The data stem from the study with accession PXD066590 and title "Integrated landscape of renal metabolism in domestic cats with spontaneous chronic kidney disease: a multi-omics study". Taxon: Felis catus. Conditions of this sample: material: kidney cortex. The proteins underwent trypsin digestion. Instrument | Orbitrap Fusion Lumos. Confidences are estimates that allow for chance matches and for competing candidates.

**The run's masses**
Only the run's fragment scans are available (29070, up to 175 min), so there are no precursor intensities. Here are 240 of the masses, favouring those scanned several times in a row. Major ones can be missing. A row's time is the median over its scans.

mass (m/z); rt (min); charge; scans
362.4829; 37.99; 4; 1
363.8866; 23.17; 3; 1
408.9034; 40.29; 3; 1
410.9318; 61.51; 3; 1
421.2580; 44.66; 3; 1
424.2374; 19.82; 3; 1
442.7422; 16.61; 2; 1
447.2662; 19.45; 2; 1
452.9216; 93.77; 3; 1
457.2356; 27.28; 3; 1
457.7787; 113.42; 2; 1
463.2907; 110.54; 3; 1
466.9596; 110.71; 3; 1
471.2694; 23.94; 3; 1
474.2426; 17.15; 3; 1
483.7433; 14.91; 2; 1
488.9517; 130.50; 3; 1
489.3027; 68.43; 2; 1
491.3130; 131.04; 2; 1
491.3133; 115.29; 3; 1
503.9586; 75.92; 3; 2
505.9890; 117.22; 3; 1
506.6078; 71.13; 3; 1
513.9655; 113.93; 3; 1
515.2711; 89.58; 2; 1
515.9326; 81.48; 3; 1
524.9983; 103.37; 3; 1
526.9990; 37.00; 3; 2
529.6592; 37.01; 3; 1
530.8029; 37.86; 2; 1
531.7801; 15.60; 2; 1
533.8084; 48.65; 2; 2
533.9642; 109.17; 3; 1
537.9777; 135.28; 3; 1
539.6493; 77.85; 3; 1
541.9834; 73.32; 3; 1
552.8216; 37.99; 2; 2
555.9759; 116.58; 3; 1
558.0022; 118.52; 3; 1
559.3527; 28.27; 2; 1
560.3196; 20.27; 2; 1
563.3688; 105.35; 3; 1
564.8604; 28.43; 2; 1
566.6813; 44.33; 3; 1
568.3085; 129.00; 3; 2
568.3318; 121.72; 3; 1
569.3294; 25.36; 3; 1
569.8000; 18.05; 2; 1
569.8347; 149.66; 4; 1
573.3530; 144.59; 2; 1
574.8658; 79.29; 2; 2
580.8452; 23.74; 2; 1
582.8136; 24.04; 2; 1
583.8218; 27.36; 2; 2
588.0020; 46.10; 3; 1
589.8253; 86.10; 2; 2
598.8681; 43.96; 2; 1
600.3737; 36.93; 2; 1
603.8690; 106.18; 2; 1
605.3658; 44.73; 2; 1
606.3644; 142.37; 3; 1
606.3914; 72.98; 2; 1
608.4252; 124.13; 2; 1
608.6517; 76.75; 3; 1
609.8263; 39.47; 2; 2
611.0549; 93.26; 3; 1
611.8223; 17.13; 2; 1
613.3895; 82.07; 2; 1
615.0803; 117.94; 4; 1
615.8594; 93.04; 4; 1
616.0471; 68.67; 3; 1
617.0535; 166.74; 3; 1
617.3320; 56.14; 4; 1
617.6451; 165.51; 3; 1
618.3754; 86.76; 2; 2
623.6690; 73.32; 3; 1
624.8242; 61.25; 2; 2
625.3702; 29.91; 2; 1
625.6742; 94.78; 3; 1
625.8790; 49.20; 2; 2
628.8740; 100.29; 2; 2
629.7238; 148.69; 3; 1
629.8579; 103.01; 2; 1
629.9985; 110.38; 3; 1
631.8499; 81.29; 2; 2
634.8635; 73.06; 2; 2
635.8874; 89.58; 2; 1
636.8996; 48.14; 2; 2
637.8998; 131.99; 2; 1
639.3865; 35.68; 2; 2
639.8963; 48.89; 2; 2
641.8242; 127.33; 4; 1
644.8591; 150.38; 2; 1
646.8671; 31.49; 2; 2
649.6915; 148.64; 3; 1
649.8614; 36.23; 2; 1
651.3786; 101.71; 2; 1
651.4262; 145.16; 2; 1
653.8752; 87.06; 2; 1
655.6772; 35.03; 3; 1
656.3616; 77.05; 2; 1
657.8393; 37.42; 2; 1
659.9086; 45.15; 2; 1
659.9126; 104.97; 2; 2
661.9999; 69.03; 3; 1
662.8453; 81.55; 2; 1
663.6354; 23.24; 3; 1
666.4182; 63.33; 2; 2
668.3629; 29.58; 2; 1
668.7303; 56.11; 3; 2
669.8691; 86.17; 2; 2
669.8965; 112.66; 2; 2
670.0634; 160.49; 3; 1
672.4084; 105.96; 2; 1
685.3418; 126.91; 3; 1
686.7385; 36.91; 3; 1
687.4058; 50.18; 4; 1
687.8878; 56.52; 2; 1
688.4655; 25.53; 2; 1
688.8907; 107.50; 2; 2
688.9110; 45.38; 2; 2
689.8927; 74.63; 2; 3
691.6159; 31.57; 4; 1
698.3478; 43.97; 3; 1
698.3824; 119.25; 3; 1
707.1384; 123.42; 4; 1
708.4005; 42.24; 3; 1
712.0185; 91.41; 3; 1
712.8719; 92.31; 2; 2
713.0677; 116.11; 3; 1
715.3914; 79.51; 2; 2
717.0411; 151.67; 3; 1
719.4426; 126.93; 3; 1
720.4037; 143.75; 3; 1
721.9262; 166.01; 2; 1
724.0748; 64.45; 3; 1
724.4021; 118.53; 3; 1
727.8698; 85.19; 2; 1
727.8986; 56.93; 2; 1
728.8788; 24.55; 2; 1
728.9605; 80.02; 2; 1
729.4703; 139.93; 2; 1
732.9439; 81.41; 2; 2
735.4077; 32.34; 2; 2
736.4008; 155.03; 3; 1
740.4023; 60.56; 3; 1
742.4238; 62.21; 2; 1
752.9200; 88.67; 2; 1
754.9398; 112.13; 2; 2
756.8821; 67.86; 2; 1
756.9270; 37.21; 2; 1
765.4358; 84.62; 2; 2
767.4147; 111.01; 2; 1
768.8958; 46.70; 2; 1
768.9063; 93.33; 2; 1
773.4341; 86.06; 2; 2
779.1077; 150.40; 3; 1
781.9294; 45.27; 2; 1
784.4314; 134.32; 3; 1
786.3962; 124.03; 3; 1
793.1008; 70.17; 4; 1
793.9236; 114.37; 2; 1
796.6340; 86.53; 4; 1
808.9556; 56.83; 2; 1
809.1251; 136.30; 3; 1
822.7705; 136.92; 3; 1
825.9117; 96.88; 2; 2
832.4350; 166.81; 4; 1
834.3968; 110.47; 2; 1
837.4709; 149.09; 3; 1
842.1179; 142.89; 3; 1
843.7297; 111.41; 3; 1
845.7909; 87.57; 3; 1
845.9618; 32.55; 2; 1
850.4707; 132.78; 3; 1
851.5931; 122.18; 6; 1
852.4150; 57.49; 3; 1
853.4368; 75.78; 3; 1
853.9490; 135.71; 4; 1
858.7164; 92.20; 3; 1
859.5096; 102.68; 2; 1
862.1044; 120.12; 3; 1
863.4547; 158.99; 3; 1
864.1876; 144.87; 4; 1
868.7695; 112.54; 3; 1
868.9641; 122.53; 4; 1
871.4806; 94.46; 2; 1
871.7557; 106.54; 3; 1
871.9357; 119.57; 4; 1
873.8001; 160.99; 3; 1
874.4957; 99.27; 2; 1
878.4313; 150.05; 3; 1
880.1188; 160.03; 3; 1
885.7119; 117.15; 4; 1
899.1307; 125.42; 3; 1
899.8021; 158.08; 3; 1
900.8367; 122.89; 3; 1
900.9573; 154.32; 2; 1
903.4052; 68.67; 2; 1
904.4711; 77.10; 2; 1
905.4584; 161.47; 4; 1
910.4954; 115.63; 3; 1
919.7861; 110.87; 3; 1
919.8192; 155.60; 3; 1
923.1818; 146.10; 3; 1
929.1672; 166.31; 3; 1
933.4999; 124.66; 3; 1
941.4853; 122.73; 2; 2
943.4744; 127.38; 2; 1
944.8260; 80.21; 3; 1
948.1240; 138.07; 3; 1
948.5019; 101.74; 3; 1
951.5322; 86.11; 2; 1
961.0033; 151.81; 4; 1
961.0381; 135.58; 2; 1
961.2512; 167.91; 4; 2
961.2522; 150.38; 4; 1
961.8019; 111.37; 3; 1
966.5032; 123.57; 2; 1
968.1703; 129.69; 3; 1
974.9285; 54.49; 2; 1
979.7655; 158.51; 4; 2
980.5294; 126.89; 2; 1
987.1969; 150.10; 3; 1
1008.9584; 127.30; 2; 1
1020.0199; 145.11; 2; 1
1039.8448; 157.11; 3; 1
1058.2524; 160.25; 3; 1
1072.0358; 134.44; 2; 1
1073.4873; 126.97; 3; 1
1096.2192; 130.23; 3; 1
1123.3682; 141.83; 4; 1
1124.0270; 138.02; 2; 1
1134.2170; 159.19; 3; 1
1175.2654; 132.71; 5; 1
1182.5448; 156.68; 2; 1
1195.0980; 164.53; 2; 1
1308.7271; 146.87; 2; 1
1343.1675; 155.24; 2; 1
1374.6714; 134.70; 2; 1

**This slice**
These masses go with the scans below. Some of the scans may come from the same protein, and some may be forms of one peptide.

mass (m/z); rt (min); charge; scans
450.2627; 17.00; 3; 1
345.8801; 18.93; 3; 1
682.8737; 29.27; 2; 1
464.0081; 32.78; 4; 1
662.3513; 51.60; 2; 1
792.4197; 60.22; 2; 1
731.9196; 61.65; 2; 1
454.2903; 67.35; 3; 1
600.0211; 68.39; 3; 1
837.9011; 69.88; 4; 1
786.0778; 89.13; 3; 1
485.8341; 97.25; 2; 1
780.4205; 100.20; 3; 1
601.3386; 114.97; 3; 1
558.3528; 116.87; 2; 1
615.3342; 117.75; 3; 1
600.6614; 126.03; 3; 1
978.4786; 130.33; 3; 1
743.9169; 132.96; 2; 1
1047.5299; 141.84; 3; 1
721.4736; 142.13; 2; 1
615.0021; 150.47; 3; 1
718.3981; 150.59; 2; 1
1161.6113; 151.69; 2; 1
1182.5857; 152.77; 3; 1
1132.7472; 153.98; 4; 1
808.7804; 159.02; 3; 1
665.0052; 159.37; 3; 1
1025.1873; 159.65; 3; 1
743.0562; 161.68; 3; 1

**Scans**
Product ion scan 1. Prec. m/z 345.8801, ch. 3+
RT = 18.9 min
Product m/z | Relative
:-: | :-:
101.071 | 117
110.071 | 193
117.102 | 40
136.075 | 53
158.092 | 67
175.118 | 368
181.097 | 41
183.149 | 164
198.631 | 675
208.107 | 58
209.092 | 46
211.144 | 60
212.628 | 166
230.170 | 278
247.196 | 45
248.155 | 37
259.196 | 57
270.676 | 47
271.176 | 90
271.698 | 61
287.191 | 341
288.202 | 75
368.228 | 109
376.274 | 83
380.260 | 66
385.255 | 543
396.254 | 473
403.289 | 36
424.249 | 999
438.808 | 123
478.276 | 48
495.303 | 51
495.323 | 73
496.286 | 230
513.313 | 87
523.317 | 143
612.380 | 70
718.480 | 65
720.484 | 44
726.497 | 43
What each peak is: y1 175.12, y2 288.20, y3 385.26, y4 513.31, y5 612.38, b1 287.19, b2 424.25, b2^2 212.63, b3 523.32, y1-NH3 158.09, y2-NH3 271.18, y3-NH3 368.23, y4-H2O 495.30, y4-NH3 496.29, a1 259.20, a2 396.25, a3 495.32, internal PI-CO 183.15, internal PI 211.14, imm. Q 101.07, imm. H 110.07, tag ion 230.17
Potential peptides:
#1 [TMT6plex]-GHVQPIR	almost certain, 99%
Source protein: 40S ribosomal protein S26 (RPS26, A0ABI7ZKG3)

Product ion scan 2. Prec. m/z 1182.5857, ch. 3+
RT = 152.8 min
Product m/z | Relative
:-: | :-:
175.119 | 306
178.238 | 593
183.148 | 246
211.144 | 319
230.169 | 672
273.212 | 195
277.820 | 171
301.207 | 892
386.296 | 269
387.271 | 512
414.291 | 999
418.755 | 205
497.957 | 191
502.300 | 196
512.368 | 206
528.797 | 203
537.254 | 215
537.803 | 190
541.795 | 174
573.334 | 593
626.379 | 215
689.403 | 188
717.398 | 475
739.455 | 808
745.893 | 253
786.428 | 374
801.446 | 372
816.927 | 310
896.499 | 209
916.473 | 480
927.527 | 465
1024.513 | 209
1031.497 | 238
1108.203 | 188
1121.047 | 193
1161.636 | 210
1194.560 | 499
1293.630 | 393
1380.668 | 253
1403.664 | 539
What each peak is: y1 175.12, y3 387.27, y4 502.30, y5 573.33, y7 801.45, y8 916.47, y9 1031.50, y10 1194.56, y11 1293.63, y12 1380.67, b4 717.40, b6 927.53, b7^2 537.80, b8 1161.64, b11^2 745.89, b7-H2O^2 528.80, b12-H2O^2 786.43, a4 689.40, internal PI-CO 183.15, internal PI 211.14, tag ion 230.17
Potential peptides:
#1 TEEK[TMT6plex]PIFSLDTVASAESMSVYDDIDADVLR	almost certain, 99%
Source protein: ATP synthase subunit gamma (ATP5F1C, A0ABI7YGW2)

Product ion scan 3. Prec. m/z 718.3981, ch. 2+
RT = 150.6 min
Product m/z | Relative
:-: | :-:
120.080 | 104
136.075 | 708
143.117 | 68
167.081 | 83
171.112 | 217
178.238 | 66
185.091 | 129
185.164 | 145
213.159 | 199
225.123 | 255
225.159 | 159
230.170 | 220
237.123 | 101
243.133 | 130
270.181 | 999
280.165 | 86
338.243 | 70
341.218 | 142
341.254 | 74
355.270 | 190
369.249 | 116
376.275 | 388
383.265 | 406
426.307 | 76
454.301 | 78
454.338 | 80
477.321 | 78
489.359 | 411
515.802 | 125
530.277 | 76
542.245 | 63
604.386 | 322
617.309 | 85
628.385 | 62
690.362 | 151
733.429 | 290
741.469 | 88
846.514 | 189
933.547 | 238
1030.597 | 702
What each peak is: y1 376.28, y2 489.36, y3 604.39, y4 733.43, y5 846.51, y6 933.55, y7 1030.60, y7^2 515.80, b2 243.13, b2-H2O 225.12, internal PS-H2O 167.08, internal PS 185.09, internal PSLED 542.25, imm. Y 136.08, tag ion 230.17
Potential peptides:
#1 [Acetyl]-SLYPSLEDLK[TMT6plex]	almost certain, 99%
Source protein: PDZ domain-containing protein (SDCBP, A0ABI7WBG1)

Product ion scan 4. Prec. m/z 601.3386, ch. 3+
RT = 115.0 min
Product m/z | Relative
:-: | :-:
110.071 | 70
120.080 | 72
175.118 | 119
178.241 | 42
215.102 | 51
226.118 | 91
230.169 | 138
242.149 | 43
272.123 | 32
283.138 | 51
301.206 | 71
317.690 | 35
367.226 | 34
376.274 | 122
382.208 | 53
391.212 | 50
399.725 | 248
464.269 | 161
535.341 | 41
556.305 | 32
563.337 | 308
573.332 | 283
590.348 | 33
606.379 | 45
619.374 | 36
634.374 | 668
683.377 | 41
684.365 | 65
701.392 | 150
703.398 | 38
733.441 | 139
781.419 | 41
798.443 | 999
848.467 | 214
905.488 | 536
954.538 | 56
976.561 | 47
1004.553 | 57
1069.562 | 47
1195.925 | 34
What each peak is: y1 175.12, y5 573.33, y6 701.39, y7 798.44, y7^2 399.73, y9 954.54, y10 1069.56, b1 301.21, b2 464.27, b3 563.34, b4 634.37, b5 733.44, b6 848.47, b7 905.49, b8 1004.55, y5-NH3 556.31, y6-H2O 683.38, y6-NH3 684.37, y7-NH3 781.42, y7-NH3^2 391.21, a3 535.34, a4 606.38, a8 976.56, internal VD 215.10, internal PQ 226.12, internal VDG 272.12, internal PQG 283.14, internal GVPQ 382.21, tag ion 230.17
Potential peptides:
#1 [TMT6plex]-AYVAVDGVPQGVLER	almost certain, 99%
Source protein: Beta-galactosidase (GLB1, O19015)

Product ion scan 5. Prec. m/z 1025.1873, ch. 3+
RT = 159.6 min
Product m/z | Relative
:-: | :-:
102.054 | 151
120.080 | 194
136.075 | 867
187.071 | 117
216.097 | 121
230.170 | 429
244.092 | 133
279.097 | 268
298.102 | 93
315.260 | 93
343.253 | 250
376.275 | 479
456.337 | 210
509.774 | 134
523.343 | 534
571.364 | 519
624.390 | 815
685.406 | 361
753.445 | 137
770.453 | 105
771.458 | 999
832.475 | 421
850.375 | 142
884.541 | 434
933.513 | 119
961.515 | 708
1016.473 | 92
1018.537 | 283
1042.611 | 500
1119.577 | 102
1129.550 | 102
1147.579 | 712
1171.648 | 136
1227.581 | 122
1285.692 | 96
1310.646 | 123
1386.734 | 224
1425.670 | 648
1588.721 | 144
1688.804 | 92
What each peak is: y1 376.28, y2 523.34, y3 624.39, y4 771.46, y5 884.54, y7 1042.61, y8 1171.65, y9 1285.69, y10 1386.73, b1 343.25, b2 456.34, b3 571.36, b4 685.41, b5 832.48, b6 961.52, b7 1018.54, b8 1147.58, b9 1310.65, b10 1425.67, b11 1588.72, y4-H2O 753.45, a1 315.26, a8 1119.58, internal EG 187.07, internal TN 216.10, internal NE 244.09, internal YD 279.10, imm. E 102.05, imm. F 120.08, imm. Y 136.08, tag ion 230.17
Potential peptides:
#1 [TMT6plex]-LIDNFEGEYDYVTNEGTLFTFK[TMT6plex]	almost certain, 99%
Source protein: Prolyl endopeptidase (PREP, A0ABI7VX42)

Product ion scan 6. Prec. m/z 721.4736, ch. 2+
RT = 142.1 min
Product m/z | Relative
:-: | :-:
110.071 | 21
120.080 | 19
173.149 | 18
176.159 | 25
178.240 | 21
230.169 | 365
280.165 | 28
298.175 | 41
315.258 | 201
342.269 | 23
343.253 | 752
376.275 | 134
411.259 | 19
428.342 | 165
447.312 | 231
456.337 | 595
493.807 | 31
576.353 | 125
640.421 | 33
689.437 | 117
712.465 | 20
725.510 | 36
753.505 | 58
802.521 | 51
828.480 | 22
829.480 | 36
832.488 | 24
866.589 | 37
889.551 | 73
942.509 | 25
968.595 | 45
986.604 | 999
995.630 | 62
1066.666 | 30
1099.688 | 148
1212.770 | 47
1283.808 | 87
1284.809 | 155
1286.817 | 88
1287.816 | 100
What each peak is: y1 376.28, y2 447.31, y3 576.35, y4 689.44, y5 802.52, y6 889.55, y7 986.60, y7^2 493.81, y8 1099.69, b1 343.25, b2 456.34, b4 640.42, b5 753.51, b6 866.59, b7 995.63, b8 1066.67, y7-H2O 968.60, a1 315.26, a2 428.34, a5 725.51, p-H2O^2 712.47, internal IPS-H2O 280.17, internal IPS 298.18, internal IPSL 411.26, tag ion 230.17
Potential peptides:
#1 [TMT6plex]-LIPSLLEAK[TMT6plex]	almost certain, 99%
Source protein: Glycine N-acyltransferase-like protein (GLYAT, A0ABI7YFY7)

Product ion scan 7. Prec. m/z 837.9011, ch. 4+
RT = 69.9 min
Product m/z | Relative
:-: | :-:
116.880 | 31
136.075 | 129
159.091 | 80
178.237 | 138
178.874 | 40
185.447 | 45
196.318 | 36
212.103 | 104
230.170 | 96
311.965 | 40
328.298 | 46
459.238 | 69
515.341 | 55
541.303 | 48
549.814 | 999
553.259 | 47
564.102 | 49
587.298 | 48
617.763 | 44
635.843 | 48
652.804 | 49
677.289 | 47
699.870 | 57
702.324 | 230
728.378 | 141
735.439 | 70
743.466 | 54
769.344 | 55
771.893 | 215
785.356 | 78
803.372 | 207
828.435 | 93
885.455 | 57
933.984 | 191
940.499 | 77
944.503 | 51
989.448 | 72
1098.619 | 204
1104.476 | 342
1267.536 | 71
What each peak is: y4 743.47, y8 1098.62, y8^2 549.81, y10^2 635.84, y11^2 699.87, y12^2 728.38, y13^2 771.89, y14^2 828.44, y15^2 885.46, y16^2 933.98, b2 459.24, b3 587.30, b4 702.32, b5 803.37, b6 989.45, b7 1104.48, b8 1267.54, y8-NH3^2 541.30, b5-H2O 785.36, internal NP 212.10, imm. Y 136.08, imm. W 159.09, tag ion 230.17
Potential peptides:
#1 [TMT6plex]-NDQDTWDYTNPNLSGQGDPGSNPNK[TMT6plex]R	almost certain, 99%
Source protein: RRM domain-containing protein (HNRNPL, A0ABI8AAC1)

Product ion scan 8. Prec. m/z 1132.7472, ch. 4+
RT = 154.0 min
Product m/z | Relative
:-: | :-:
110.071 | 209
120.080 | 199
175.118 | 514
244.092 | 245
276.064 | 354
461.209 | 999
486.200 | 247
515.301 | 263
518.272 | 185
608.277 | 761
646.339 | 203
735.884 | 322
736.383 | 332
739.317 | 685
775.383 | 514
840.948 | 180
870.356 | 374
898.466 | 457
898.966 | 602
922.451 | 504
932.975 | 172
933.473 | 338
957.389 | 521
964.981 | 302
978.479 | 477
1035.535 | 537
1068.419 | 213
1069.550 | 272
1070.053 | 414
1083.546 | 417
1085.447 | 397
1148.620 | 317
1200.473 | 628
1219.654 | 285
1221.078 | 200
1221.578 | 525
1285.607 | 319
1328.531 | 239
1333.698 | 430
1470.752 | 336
What each peak is: y1 175.12, y4 461.21, y5 608.28, y6 739.32, y7 870.36, y8 957.39, y9 1085.45, y10 1200.47, y11 1328.53, b3 515.30, b4 646.34, b5 775.38, b6 922.45, b7 1035.54, b8 1148.62, b9 1219.65, b10 1333.70, b11 1470.75, b11^2 735.88, b13^2 840.95, b14^2 898.47, b15^2 978.48, b17^2 1083.55, b19^2 1221.08, y9-NH3 1068.42, internal DQ 244.09, internal DC[Carbamidomethyl] 276.06, internal PLDC[Carbamidomethyl] 486.20, imm. H 110.07, imm. F 120.08, b11^2 M+1 736.38, b14^2 M+1 898.97, b19^2 M+1 1221.58
Potential peptides:
#1 [TMT6plex]-EGVMEFLLANHPLDC[Carbamidomethyl]PIC[Carbamidomethyl]DQGGEC[Carbamidomethyl]DLQDQSMMFGNDR	almost certain, 99%
Source protein: NADH-ubiquinone oxidoreductase 75 kDa subunit, mitochondrial (NDUFS1, A0ABI7ZB33)

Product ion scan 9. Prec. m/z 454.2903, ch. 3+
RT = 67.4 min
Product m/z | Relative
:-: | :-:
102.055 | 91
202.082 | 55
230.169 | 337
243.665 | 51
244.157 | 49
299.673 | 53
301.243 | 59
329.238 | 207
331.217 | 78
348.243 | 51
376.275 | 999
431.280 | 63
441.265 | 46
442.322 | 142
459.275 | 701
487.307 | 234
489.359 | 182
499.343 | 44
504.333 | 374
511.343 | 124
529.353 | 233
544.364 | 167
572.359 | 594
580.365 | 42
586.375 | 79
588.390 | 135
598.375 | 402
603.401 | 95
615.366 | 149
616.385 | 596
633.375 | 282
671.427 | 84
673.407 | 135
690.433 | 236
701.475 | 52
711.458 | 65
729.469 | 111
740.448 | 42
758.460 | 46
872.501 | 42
What each peak is: y1 376.28, y2 489.36, y3 603.40, y4 690.43, b1 331.22, b2 459.28, b3 572.36, b4 671.43, b5 758.46, b6 872.50, y3-NH3 586.38, y4-NH3 673.41, b2-H2O 441.27, b5-H2O 740.45, a2 431.28, a3 544.36, internal SN 202.08, tag ion 230.17
Potential peptides:
#1 [TMT6plex]-TQLVSNLK[TMT6plex]	almost certain, 99%
Source protein: Aspartate aminotransferase (GOT2, A0ABI7W0V2)

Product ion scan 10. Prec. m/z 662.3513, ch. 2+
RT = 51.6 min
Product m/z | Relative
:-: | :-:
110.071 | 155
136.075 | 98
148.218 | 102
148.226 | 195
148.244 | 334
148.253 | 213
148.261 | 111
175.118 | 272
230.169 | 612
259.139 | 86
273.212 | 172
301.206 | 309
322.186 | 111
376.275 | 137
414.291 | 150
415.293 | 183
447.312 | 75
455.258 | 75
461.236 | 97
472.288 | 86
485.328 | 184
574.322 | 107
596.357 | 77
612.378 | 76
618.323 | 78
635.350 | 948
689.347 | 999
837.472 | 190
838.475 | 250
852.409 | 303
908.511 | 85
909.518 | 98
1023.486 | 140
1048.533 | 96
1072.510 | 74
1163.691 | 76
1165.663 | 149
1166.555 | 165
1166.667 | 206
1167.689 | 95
What each peak is: y1 175.12, y4 472.29, y5 635.35, y8 1023.49, b1 301.21, b2 461.24, b3 574.32, b4 689.35, b5 852.41, b7 1048.53, y2-NH3 259.14, y4-NH3 455.26, y5-NH3 618.32, a1 273.21, imm. Y 136.08, tag ion 230.17
Potential peptides:
#1 [TMT6plex]-AC[Carbamidomethyl]LDYPVTR	almost certain, 99%
Source protein: PSI domain-containing protein (TAFA3, A0ABI7ZWQ5)

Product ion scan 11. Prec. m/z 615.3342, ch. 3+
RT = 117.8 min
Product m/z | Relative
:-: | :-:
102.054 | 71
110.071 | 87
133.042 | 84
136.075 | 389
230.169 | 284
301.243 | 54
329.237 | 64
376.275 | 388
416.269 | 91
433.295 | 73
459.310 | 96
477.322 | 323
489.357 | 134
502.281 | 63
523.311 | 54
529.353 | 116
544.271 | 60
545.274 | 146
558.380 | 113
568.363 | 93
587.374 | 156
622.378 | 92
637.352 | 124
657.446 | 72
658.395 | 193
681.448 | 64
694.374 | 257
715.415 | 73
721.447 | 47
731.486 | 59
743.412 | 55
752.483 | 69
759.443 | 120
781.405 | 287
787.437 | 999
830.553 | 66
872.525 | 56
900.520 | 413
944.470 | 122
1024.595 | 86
What each peak is: y1 376.28, y2 477.32, y3 637.35, y4 694.37, y5 781.41, y6 944.47, b1 329.24, b2 416.27, b3 529.35, b4 658.40, b5 787.44, b6 900.52, y2-H2O 459.31, a1 301.24, a5 759.44, a6 872.53, imm. E 102.05, imm. C(cam) 133.04, imm. Y 136.08, tag ion 230.17
Potential peptides:
#1 [TMT6plex]-VSLEEIYSGC[Carbamidomethyl]TK[TMT6plex]	almost certain, 99%
Source protein: J domain-containing protein (EIF4H, A0ABI8AS66)

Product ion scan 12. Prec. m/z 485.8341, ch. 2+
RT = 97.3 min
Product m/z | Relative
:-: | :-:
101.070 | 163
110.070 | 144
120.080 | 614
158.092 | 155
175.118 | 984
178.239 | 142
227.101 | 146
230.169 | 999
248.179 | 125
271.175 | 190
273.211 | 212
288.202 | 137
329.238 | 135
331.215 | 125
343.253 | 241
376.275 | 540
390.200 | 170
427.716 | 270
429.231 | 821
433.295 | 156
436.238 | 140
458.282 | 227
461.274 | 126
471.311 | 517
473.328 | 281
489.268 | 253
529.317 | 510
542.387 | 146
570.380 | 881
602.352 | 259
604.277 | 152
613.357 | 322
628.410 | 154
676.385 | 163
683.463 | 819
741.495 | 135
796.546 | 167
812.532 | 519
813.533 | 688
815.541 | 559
What each peak is: y1 175.12, y2 288.20, y6 628.41, b1 343.25, b3 471.31, b4 570.38, b5 683.46, b6 796.55, y1-NH3 158.09, y2-NH3 271.18, a4 542.39, tag ion 230.17
Potential peptides:
#1 [TMT6plex]-LGAVLLR	about even, 60%
#2 [TMT6plex]-LGAVILR	less likely, 5%
#3 none of these	less likely, 35%
Source protein: Polycystin 1, transient receptor potential channel interacting (MEX3D, A0ABI7W8M8), if the peptide is right

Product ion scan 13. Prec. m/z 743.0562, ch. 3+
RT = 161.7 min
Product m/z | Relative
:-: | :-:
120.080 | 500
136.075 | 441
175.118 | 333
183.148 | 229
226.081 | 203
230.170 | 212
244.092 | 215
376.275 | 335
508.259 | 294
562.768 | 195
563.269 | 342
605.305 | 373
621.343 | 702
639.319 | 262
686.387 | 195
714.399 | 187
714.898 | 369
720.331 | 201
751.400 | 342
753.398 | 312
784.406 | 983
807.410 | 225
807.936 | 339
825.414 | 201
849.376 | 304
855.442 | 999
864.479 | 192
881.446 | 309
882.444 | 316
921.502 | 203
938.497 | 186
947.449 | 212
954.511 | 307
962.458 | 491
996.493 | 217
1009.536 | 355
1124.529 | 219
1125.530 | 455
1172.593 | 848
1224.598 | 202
What each peak is: y1 175.12, y5 605.31, y6 720.33, y7 849.38, y8 962.46, y10 1172.59, b2 508.26, b3 621.34, b4 784.41, b5 855.44, b6 954.51, imm. Y 136.08, tag ion 230.17
Potential peptides:
#1 [TMT6plex]-DYIYAVTPLLEDALMDR	almost certain, 99%
Source protein: Splicing factor 3b subunit 1 (SF3B1, A0ABI7YAB4)

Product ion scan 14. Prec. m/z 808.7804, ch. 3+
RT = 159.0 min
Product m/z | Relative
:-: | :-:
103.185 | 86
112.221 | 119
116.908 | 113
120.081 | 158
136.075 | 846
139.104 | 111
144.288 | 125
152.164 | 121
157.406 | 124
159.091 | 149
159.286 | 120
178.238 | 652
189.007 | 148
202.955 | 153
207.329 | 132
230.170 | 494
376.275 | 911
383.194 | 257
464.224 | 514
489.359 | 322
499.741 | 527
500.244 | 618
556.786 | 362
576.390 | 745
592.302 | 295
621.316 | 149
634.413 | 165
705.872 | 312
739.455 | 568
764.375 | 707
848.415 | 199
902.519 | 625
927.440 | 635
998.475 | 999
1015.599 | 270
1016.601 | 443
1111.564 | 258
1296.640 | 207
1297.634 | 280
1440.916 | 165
What each peak is: y1 376.28, y2 489.36, y3 576.39, y4 739.46, y5 902.52, y6 1015.60, b4 764.38, b5 927.44, b6 998.48, b7 1111.56, b9 1296.64, imm. Y 136.08, tag ion 230.17, b9 M+1 1297.63
Potential peptides:
#1 [TMT6plex]-NYQEYALANIIYYSLK[TMT6plex]	almost certain, 99%
Source protein: ATP synthase subunit gamma (ATP5F1C, A0ABI7YGW2)

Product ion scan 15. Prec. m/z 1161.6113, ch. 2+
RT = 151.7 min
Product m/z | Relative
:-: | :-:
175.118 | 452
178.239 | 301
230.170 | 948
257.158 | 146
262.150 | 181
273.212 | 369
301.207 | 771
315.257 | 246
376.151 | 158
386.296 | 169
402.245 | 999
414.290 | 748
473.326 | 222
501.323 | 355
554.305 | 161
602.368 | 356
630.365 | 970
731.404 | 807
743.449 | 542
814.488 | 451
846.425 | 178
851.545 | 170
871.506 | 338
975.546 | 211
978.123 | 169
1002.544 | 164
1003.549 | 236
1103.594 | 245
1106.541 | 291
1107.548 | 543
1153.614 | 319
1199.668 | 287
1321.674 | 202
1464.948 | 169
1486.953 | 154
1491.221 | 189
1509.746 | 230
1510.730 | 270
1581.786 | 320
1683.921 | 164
What each peak is: y1 175.12, y3 402.25, y6 731.40, y7 846.43, y9 1106.54, b1 301.21, b2 414.29, b3 501.32, b4 630.37, b5 743.45, b6 814.49, b7 871.51, b8 1002.54, b9 1103.59, y2-NH3 257.16, a1 273.21, a2 386.30, a3 473.33, a4 602.37, internal PYD 376.15, tag ion 230.17
Potential peptides:
#1 [TMT6plex]-ALSEIAGMTLPYDTLDQVR	highly likely, 95%
Source protein: NADH-ubiquinone oxidoreductase 75 kDa subunit, mitochondrial (NDUFS1, A0ABI7ZB33)

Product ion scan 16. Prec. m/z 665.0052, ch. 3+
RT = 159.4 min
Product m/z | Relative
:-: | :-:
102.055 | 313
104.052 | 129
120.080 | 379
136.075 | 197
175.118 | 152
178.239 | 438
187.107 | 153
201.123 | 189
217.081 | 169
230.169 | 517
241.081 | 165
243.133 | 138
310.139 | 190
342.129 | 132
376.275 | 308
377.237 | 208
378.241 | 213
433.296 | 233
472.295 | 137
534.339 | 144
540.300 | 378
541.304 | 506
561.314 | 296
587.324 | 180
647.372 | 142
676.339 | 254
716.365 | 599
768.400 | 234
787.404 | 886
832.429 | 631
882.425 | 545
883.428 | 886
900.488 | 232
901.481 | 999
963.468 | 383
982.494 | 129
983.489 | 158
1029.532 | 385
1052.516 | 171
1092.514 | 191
What each peak is: nothing assigned
Potential peptides: none found
Seems to contain ions of: [TMT6plex]-DLEEALEMGVDWSLR, charge 3, m/z 664.67; its peaks: y1 175.12, y4 561.31, b3 587.32, y5 676.34, b4 716.37, b5 787.40, y7 832.43, b6 900.49, y8 963.47, b7 1029.53, y9 1092.51

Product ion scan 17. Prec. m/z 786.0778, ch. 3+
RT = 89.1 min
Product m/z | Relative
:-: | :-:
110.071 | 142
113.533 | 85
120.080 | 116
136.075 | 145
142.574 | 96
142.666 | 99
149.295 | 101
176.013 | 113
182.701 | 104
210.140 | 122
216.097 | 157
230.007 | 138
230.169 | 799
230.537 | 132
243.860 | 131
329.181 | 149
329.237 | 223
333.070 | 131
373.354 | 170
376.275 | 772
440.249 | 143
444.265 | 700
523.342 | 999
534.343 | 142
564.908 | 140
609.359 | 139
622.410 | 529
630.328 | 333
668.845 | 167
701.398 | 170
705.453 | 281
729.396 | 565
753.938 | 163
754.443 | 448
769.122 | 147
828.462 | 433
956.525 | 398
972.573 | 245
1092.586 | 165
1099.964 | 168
What each peak is: y1 376.28, y2 523.34, y3 622.41, b1 329.24, b2 444.27, b4 630.33, b5 729.40, b6 828.46, b7 956.53, y4-CH4SO 705.45, a5 701.40, internal QS 216.10, imm. F 120.08, tag ion 230.17
Potential peptides:
#1 [TMT6plex]-VN[Deamidated]GEVVQSSNTNQM[Oxidation]VFK[TMT6plex]	almost certain, 99%
Source protein: Fumarylacetoacetase-like C-terminal domain-containing protein (FAHD2A, A0ABI7Y0I2)

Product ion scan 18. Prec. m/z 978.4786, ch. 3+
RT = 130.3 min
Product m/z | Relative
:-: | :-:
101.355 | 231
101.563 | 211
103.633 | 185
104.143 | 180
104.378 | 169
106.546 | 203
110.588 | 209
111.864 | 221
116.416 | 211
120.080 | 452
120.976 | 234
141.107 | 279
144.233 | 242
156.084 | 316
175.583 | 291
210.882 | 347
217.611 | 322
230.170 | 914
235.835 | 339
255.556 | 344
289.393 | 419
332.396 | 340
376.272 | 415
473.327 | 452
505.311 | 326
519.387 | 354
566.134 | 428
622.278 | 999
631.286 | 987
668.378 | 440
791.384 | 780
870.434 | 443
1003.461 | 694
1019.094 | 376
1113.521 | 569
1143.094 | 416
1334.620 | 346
What each peak is: y1 376.27, y2 505.31, y3 668.38, y5 870.43, y7 1113.52, b5 791.38, b7 1003.46, imm. F 120.08, tag ion 230.17
Potential peptides:
#1 [TMT6plex]-EFNNGPDGNSVFLVTNEDSYEK[TMT6plex]	highly likely, 90%
Source protein: Solute carrier family 16 member 4 (SLC16A4, A0ABI7ZGA7)

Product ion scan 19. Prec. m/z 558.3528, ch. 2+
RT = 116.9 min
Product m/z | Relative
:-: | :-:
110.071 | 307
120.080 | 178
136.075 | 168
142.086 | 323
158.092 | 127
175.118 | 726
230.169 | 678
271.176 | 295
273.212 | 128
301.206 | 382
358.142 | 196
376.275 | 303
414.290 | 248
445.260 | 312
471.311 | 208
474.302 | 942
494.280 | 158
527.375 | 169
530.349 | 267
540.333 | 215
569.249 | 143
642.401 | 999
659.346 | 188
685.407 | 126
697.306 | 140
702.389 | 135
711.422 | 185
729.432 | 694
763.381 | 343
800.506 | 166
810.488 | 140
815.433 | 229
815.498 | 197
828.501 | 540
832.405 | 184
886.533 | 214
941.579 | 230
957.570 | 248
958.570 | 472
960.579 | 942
What each peak is: y1 175.12, y4 474.30, y7 815.50, b1 301.21, b2 414.29, b3 527.38, b4 642.40, b5 729.43, b6 828.50, b7 941.58, y1-NH3 158.09, y2-NH3 271.18, b5-H2O 711.42, b6-H2O 810.49, a1 273.21, a6 800.51, tag ion 230.17
Potential peptides:
#1 [TMT6plex]-ALIDSVLR	almost certain, 99%
Source protein: Caspase-1 (CASP1, Q9MZV6)

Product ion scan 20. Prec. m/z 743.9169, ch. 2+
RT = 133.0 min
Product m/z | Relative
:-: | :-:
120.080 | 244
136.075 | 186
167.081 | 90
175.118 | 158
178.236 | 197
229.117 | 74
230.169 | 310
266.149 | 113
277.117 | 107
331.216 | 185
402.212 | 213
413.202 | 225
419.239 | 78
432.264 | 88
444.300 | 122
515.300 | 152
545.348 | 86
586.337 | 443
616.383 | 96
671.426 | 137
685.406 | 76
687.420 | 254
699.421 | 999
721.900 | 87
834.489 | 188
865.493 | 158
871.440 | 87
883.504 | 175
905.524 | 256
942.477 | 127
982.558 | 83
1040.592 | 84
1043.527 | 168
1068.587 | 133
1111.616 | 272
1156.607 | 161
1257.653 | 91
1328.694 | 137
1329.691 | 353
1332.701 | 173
What each peak is: y1 175.12, y3 419.24, y7 871.44, y8 942.48, y9 1043.53, y10 1156.61, b1 331.22, b2 444.30, b3 545.35, b4 616.38, b5 687.42, b6 834.49, b7 905.52, b8 1068.59, y3-NH3 402.21, a8 1040.59, imm. F 120.08, imm. Y 136.08, tag ion 230.17
Potential peptides:
#1 [TMT6plex]-TITAAFAYPFR	almost certain, 99%
Source protein: Synaptophysin like 1 (SYPL1, A0ABI7XC66)

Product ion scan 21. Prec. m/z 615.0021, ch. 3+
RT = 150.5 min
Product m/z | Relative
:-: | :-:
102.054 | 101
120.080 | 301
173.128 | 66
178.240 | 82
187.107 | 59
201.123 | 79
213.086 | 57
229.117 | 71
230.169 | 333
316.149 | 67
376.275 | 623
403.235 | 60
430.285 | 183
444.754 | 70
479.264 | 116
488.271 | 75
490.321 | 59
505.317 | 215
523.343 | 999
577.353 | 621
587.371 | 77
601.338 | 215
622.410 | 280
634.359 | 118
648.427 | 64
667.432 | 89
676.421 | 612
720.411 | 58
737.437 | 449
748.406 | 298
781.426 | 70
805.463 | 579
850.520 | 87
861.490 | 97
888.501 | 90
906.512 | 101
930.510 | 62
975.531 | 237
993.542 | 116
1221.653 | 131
What each peak is: y1 376.28, y2 505.32, y3 634.36, y4 781.43, b3 601.34, b4 748.41, b5 861.49, b6-H2O 930.51, a4 720.41, imm. E 102.05, imm. F 120.08, tag ion 230.17
Potential peptides:
#1 [TMT6plex]-IEEFLSNFEEK[TMT6plex]	almost certain, 99%
Source protein: Nardilysin convertase (NRDC, A0ABI7Y192)
Looks chimeric with: [TMT6plex]-SLFVETSLDVFK[TMT6plex], charge 3, m/z 615.03; its peaks: b2 430.29, y2 523.34, b3 577.35, y3 622.41, b4 676.42, y4 737.44, b5 805.46, y5 850.52, b6 906.51, b7 993.54, b9 1221.65

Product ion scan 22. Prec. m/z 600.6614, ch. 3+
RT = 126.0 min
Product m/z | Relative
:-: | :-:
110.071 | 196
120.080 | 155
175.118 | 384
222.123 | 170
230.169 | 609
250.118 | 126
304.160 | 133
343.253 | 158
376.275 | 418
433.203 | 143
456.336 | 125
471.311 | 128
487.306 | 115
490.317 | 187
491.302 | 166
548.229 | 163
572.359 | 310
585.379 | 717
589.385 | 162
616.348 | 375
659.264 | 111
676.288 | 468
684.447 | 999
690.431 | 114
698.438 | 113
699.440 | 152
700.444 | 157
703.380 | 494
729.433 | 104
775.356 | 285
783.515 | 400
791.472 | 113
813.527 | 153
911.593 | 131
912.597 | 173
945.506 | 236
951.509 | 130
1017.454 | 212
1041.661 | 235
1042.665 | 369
What each peak is: y1 175.12, y2 304.16, y3 433.20, y4 548.23, y5 676.29, y6 775.36, y8 1017.45, b1 343.25, b2 456.34, b3 585.38, b4 684.45, b5 783.52, y5-NH3 659.26, tag ion 230.17
Potential peptides:
#1 [TMT6plex]-ILEVVNQVQDEER	almost certain, 99%
Source protein: Endonuclease domain containing 1 (ENDOD1, A0ABI7XBC2)

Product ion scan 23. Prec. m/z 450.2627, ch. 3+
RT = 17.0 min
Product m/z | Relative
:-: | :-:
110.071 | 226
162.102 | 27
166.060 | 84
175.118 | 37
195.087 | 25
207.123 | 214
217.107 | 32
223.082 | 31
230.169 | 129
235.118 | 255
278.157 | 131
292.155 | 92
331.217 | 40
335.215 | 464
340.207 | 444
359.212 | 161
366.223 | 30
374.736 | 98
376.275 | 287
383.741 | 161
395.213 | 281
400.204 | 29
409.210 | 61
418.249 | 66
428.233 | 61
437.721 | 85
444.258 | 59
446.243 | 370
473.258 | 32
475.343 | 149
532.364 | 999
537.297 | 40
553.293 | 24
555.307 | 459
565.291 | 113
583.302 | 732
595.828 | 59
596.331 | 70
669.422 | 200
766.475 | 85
What each peak is: y1 376.28, y2 475.34, y3 532.36, y4 669.42, y4^2 335.22, y5 766.48, y5^2 383.74, b1 359.21, b2 446.24, b3 583.30, b3^2 292.16, b5^2 409.21, b6^2 437.72, b2-H2O 428.23, b3-H2O 565.29, b5-H2O^2 400.20, a1 331.22, a2 418.25, a3 555.31, p-H2O^3 444.26, internal HG 195.09, internal HP-CO 207.12, internal HP 235.12, imm. H 110.07, tag ion 230.17
Potential peptides:
#1 [TMT6plex]-ESHPHGVK[TMT6plex]	almost certain, 99%
Source protein: Small acidic protein (C11orf58, A0ABI7XL62)

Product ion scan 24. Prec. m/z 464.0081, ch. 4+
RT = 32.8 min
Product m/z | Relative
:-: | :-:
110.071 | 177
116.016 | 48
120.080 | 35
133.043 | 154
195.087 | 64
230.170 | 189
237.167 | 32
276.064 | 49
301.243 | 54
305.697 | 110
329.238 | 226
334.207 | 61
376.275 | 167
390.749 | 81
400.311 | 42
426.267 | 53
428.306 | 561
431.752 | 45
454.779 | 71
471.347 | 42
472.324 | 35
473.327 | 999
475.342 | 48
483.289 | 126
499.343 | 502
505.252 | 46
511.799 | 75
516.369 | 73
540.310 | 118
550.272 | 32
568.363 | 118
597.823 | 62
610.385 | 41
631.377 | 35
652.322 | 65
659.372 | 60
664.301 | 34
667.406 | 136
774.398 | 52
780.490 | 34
What each peak is: y1 376.28, y2 473.33, y2^2 237.17, y3 610.39, y3^2 305.70, y4 667.41, y4^2 334.21, y5 780.49, y5^2 390.75, y6^2 426.27, y7^2 454.78, y8^2 483.29, y9^2 511.80, y10^2 540.31, y11^2 597.82, b1 329.24, b2 428.31, b3 499.34, b4 659.37, b5 774.40, a1 301.24, a2 400.31, a3 471.35, a4 631.38, internal GH 195.09, internal C[Carbamidomethyl]D 276.06, imm. H 110.07, imm. C(cam) 133.04, tag ion 230.17
Potential peptides:
#1 [TMT6plex]-VVAC[Carbamidomethyl]DGGGGALGHPK[TMT6plex]	almost certain, 99%
Source protein: NADH dehydrogenase [ubiquinone] iron-sulfur protein 6, mitochondrial (NDUFS6, A0ABI7VNU6)

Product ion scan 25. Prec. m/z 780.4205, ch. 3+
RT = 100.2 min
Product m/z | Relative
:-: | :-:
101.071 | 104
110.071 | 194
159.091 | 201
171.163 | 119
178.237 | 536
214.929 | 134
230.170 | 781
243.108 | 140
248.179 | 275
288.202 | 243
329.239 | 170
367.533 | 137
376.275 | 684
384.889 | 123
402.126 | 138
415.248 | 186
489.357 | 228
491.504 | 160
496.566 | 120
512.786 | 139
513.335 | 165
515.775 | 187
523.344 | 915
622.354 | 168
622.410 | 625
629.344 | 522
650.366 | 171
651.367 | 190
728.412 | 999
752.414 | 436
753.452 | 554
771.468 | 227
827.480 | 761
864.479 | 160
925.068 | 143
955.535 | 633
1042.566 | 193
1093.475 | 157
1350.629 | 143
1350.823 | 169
Against scan 17, the neutral mass is about 16.97 Da lighter. Recurring here: that scan's b1, y1, y2 and y3.
What each peak is: y1 376.28, y2 523.34, y3 622.41, y4 753.45, b1 329.24, b4 629.34, b5 728.41, b6 827.48, b7 955.54, b8 1042.57, y5-NH3 864.48, internal NQ 243.11, imm. Q 101.07, tag ion 230.17
Potential peptides:
#1 [TMT6plex]-VNGEVVQSSNTNQMVFK[TMT6plex]	almost certain, 99%
Source protein: Fumarylacetoacetase-like C-terminal domain-containing protein (FAHD2A, A0ABI7Y0I2)

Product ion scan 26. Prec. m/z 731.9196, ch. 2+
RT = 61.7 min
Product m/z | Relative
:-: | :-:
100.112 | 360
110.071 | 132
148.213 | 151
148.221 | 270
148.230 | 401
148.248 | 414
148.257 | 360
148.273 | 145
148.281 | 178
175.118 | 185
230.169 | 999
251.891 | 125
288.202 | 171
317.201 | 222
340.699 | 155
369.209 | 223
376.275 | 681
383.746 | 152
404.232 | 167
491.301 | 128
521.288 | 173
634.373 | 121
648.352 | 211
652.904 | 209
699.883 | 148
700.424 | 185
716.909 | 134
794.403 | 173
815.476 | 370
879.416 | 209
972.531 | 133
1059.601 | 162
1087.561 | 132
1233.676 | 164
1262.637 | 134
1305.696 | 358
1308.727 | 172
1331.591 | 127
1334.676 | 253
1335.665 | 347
What each peak is: y1 376.28, y2 491.30, y5 815.48, y7 1059.60, b1 317.20, b2 404.23, b4 648.35, b7 972.53, b8 1087.56, tag ion 230.17
Potential peptides:
#1 [TMT6plex]-SSPFPVQDK[TMT6plex]	almost certain, 99%
Source protein: Spt5 C-terminal domain-containing protein (SRRM2, A0ABI7WIZ0)

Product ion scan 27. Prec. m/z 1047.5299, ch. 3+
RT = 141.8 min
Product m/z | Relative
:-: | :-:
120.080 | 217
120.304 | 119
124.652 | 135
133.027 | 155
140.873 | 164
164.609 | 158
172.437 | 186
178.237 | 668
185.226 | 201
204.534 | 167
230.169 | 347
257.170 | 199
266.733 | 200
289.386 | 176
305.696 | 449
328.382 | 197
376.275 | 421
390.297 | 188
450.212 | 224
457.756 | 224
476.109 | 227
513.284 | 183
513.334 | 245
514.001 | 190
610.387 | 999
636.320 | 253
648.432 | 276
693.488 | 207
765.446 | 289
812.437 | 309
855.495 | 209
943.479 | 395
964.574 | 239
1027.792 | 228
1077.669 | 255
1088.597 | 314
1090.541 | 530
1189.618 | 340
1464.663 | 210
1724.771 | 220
What each peak is: y1 376.28, y2 513.33, y2^2 257.17, y3 610.39, y3^2 305.70, y7 964.57, y8 1077.67, b5 812.44, b6 943.48, b7 1090.54, b8 1189.62, b10 1464.66, imm. F 120.08, tag ion 230.17
Potential peptides:
#1 [TMT6plex]-IQPEDMFVC[Carbamidomethyl]DINEQDISGPLPHK[TMT6plex]	highly likely, 90%
Source protein: Methylthioribulose-1-phosphate dehydratase (APIP, A0ABI7YLJ1)

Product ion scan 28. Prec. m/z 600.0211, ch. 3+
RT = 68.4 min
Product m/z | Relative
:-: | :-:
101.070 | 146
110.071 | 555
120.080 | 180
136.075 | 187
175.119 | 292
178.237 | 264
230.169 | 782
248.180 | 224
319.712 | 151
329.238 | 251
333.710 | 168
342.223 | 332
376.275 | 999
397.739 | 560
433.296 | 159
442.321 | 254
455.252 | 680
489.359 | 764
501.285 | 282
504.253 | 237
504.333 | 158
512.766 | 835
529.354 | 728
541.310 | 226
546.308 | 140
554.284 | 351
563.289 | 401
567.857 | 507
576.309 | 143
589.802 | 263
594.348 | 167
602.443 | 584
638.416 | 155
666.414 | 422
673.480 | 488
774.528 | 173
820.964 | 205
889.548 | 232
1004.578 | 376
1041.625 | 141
What each peak is: y1 376.28, y2 489.36, y3 602.44, y4 673.48, y5 774.53, y6 889.55, y7 1004.58, b1 329.24, b2 442.32, b3 529.35, b4 666.41, b4^2 333.71, b5^2 397.74, b6^2 455.25, b7^2 512.77, b8^2 563.29, b7-NH3^2 504.25, b8-H2O^2 554.28, b9-H2O^2 589.80, a4 638.42, p-NH3^3 594.35, imm. Q 101.07, imm. H 110.07, tag ion 230.17
Potential peptides:
#1 [TMT6plex]-VLSHQDDTALLK[TMT6plex]	almost certain, 99%
Source protein: Cullin-5 (CUL5, G1FQD7)

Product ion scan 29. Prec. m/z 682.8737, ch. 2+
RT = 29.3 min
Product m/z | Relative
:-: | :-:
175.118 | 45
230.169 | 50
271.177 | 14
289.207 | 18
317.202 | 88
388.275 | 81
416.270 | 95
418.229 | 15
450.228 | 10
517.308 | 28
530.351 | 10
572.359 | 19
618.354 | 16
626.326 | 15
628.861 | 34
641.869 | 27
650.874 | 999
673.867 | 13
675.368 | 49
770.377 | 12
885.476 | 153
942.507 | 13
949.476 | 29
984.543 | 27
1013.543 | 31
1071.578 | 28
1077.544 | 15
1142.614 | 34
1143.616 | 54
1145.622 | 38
What each peak is: y1 175.12, y5 517.31, y6 618.35, y9 949.48, b1 317.20, b2 416.27, b9 1077.54, y2-NH3 271.18, y9-CH4SO 885.48, y10-CH4SO 984.54, b8-CH4SO 942.51, b9-CH4SO 1013.54, a1 289.21, a2 388.28, p-CH4SO^2 650.87, p-H2O^2 673.87, tag ion 230.17
Potential peptides:
#1 [TMT6plex]-SVPSM[Oxidation]TSAALR	almost certain, 99%
Source protein: NADP-dependent oxidoreductase domain-containing protein (A0ABI7ZPU9)

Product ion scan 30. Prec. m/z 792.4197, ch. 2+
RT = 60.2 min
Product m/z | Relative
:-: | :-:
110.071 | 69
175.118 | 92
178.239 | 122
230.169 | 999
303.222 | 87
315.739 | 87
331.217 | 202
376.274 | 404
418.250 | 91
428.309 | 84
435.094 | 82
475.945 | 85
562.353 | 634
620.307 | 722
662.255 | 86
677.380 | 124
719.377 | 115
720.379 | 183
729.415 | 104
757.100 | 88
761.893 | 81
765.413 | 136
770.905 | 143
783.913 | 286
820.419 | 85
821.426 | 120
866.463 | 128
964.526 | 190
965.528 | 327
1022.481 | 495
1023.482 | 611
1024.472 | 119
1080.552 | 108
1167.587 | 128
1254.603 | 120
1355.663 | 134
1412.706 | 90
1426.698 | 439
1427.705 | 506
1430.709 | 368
What each peak is: y1 376.27, y2 562.35, y3 677.38, y6 964.53, b1 331.22, b2 418.25, b4 620.31, b5 719.38, b6 820.42, b8 1022.48, a1 303.22, tag ion 230.17, b8 M+1 1023.48
Potential peptides:
#1 [TMT6plex]-TSSDVTSDWK[TMT6plex]	almost certain, 99%
Source protein: NADH-ubiquinone oxidoreductase 75 kDa subunit, mitochondrial (NDUFS1, A0ABI7ZB33)

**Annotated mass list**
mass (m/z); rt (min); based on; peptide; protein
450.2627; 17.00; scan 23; [TMT6plex]-ESHPHGVK[TMT6plex]; C11orf58
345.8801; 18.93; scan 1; [TMT6plex]-GHVQPIR; RPS26
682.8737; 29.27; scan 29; [TMT6plex]-SVPSM[Oxidation]TSAALR; NADP-dependent oxidoreductase domain-containing protein (A0ABI7ZPU9)
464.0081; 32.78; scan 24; [TMT6plex]-VVAC[Carbamidomethyl]DGGGGALGHPK[TMT6plex]; NDUFS6
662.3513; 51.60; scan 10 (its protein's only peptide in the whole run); [TMT6plex]-AC[Carbamidomethyl]LDYPVTR; TAFA3 (rests on one peptide)
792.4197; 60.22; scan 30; [TMT6plex]-TSSDVTSDWK[TMT6plex]; NDUFS1
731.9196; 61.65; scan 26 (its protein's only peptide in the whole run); [TMT6plex]-SSPFPVQDK[TMT6plex]; SRRM2 (rests on one peptide)
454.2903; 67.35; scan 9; [TMT6plex]-TQLVSNLK[TMT6plex]; GOT2
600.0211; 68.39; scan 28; [TMT6plex]-VLSHQDDTALLK[TMT6plex]; CUL5
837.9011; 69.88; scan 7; [TMT6plex]-NDQDTWDYTNPNLSGQGDPGSNPNK[TMT6plex]R; HNRNPL
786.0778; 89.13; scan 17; [TMT6plex]-VN[Deamidated]GEVVQSSNTNQM[Oxidation]VFK[TMT6plex]; FAHD2A
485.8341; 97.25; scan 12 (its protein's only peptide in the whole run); [TMT6plex]-LGAVLLR (uncertain); MEX3D, if the peptide is right (rests on one peptide)
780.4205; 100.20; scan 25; [TMT6plex]-VNGEVVQSSNTNQMVFK[TMT6plex]; FAHD2A
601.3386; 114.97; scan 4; [TMT6plex]-AYVAVDGVPQGVLER; GLB1
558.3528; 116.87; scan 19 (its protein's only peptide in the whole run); [TMT6plex]-ALIDSVLR; CASP1 (rests on one peptide)
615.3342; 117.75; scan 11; [TMT6plex]-VSLEEIYSGC[Carbamidomethyl]TK[TMT6plex]; EIF4H
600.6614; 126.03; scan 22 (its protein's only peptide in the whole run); [TMT6plex]-ILEVVNQVQDEER; ENDOD1 (rests on one peptide)
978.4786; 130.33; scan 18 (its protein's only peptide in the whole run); [TMT6plex]-EFNNGPDGNSVFLVTNEDSYEK[TMT6plex]; SLC16A4 (rests on one peptide)
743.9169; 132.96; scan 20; [TMT6plex]-TITAAFAYPFR; SYPL1
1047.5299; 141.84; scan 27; [TMT6plex]-IQPEDMFVC[Carbamidomethyl]DINEQDISGPLPHK[TMT6plex]; APIP
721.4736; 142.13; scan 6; [TMT6plex]-LIPSLLEAK[TMT6plex]; GLYAT
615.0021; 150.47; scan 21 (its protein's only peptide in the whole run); [TMT6plex]-IEEFLSNFEEK[TMT6plex]; NRDC (rests on one peptide)
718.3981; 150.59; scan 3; [Acetyl]-SLYPSLEDLK[TMT6plex]; SDCBP
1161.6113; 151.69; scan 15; [TMT6plex]-ALSEIAGMTLPYDTLDQVR; NDUFS1
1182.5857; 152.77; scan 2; TEEK[TMT6plex]PIFSLDTVASAESMSVYDDIDADVLR; ATP5F1C
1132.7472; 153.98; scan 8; [TMT6plex]-EGVMEFLLANHPLDC[Carbamidomethyl]PIC[Carbamidomethyl]DQGGEC[Carbamidomethyl]DLQDQSMMFGNDR; NDUFS1
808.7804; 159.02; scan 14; [TMT6plex]-NYQEYALANIIYYSLK[TMT6plex]; ATP5F1C
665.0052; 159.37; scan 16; unassigned; -
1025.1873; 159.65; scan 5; [TMT6plex]-LIDNFEGEYDYVTNEGTLFTFK[TMT6plex]; PREP
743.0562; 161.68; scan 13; [TMT6plex]-DYIYAVTPLLEDALMDR; SF3B1

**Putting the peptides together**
- Scans 2 and 14: 2 peptides of ATP synthase subunit gamma (ATP5F1C, A0ABI7YGW2). These scans cover residues 198-243 of its 298 residues.
- Scans 8, 15 and 30: 3 peptides of NADH-ubiquinone oxidoreductase 75 kDa subunit, mitochondrial (NDUFS1, A0ABI7ZB33). These scans cover residues 78-114, 466-475 and 589-607 of its 691 residues.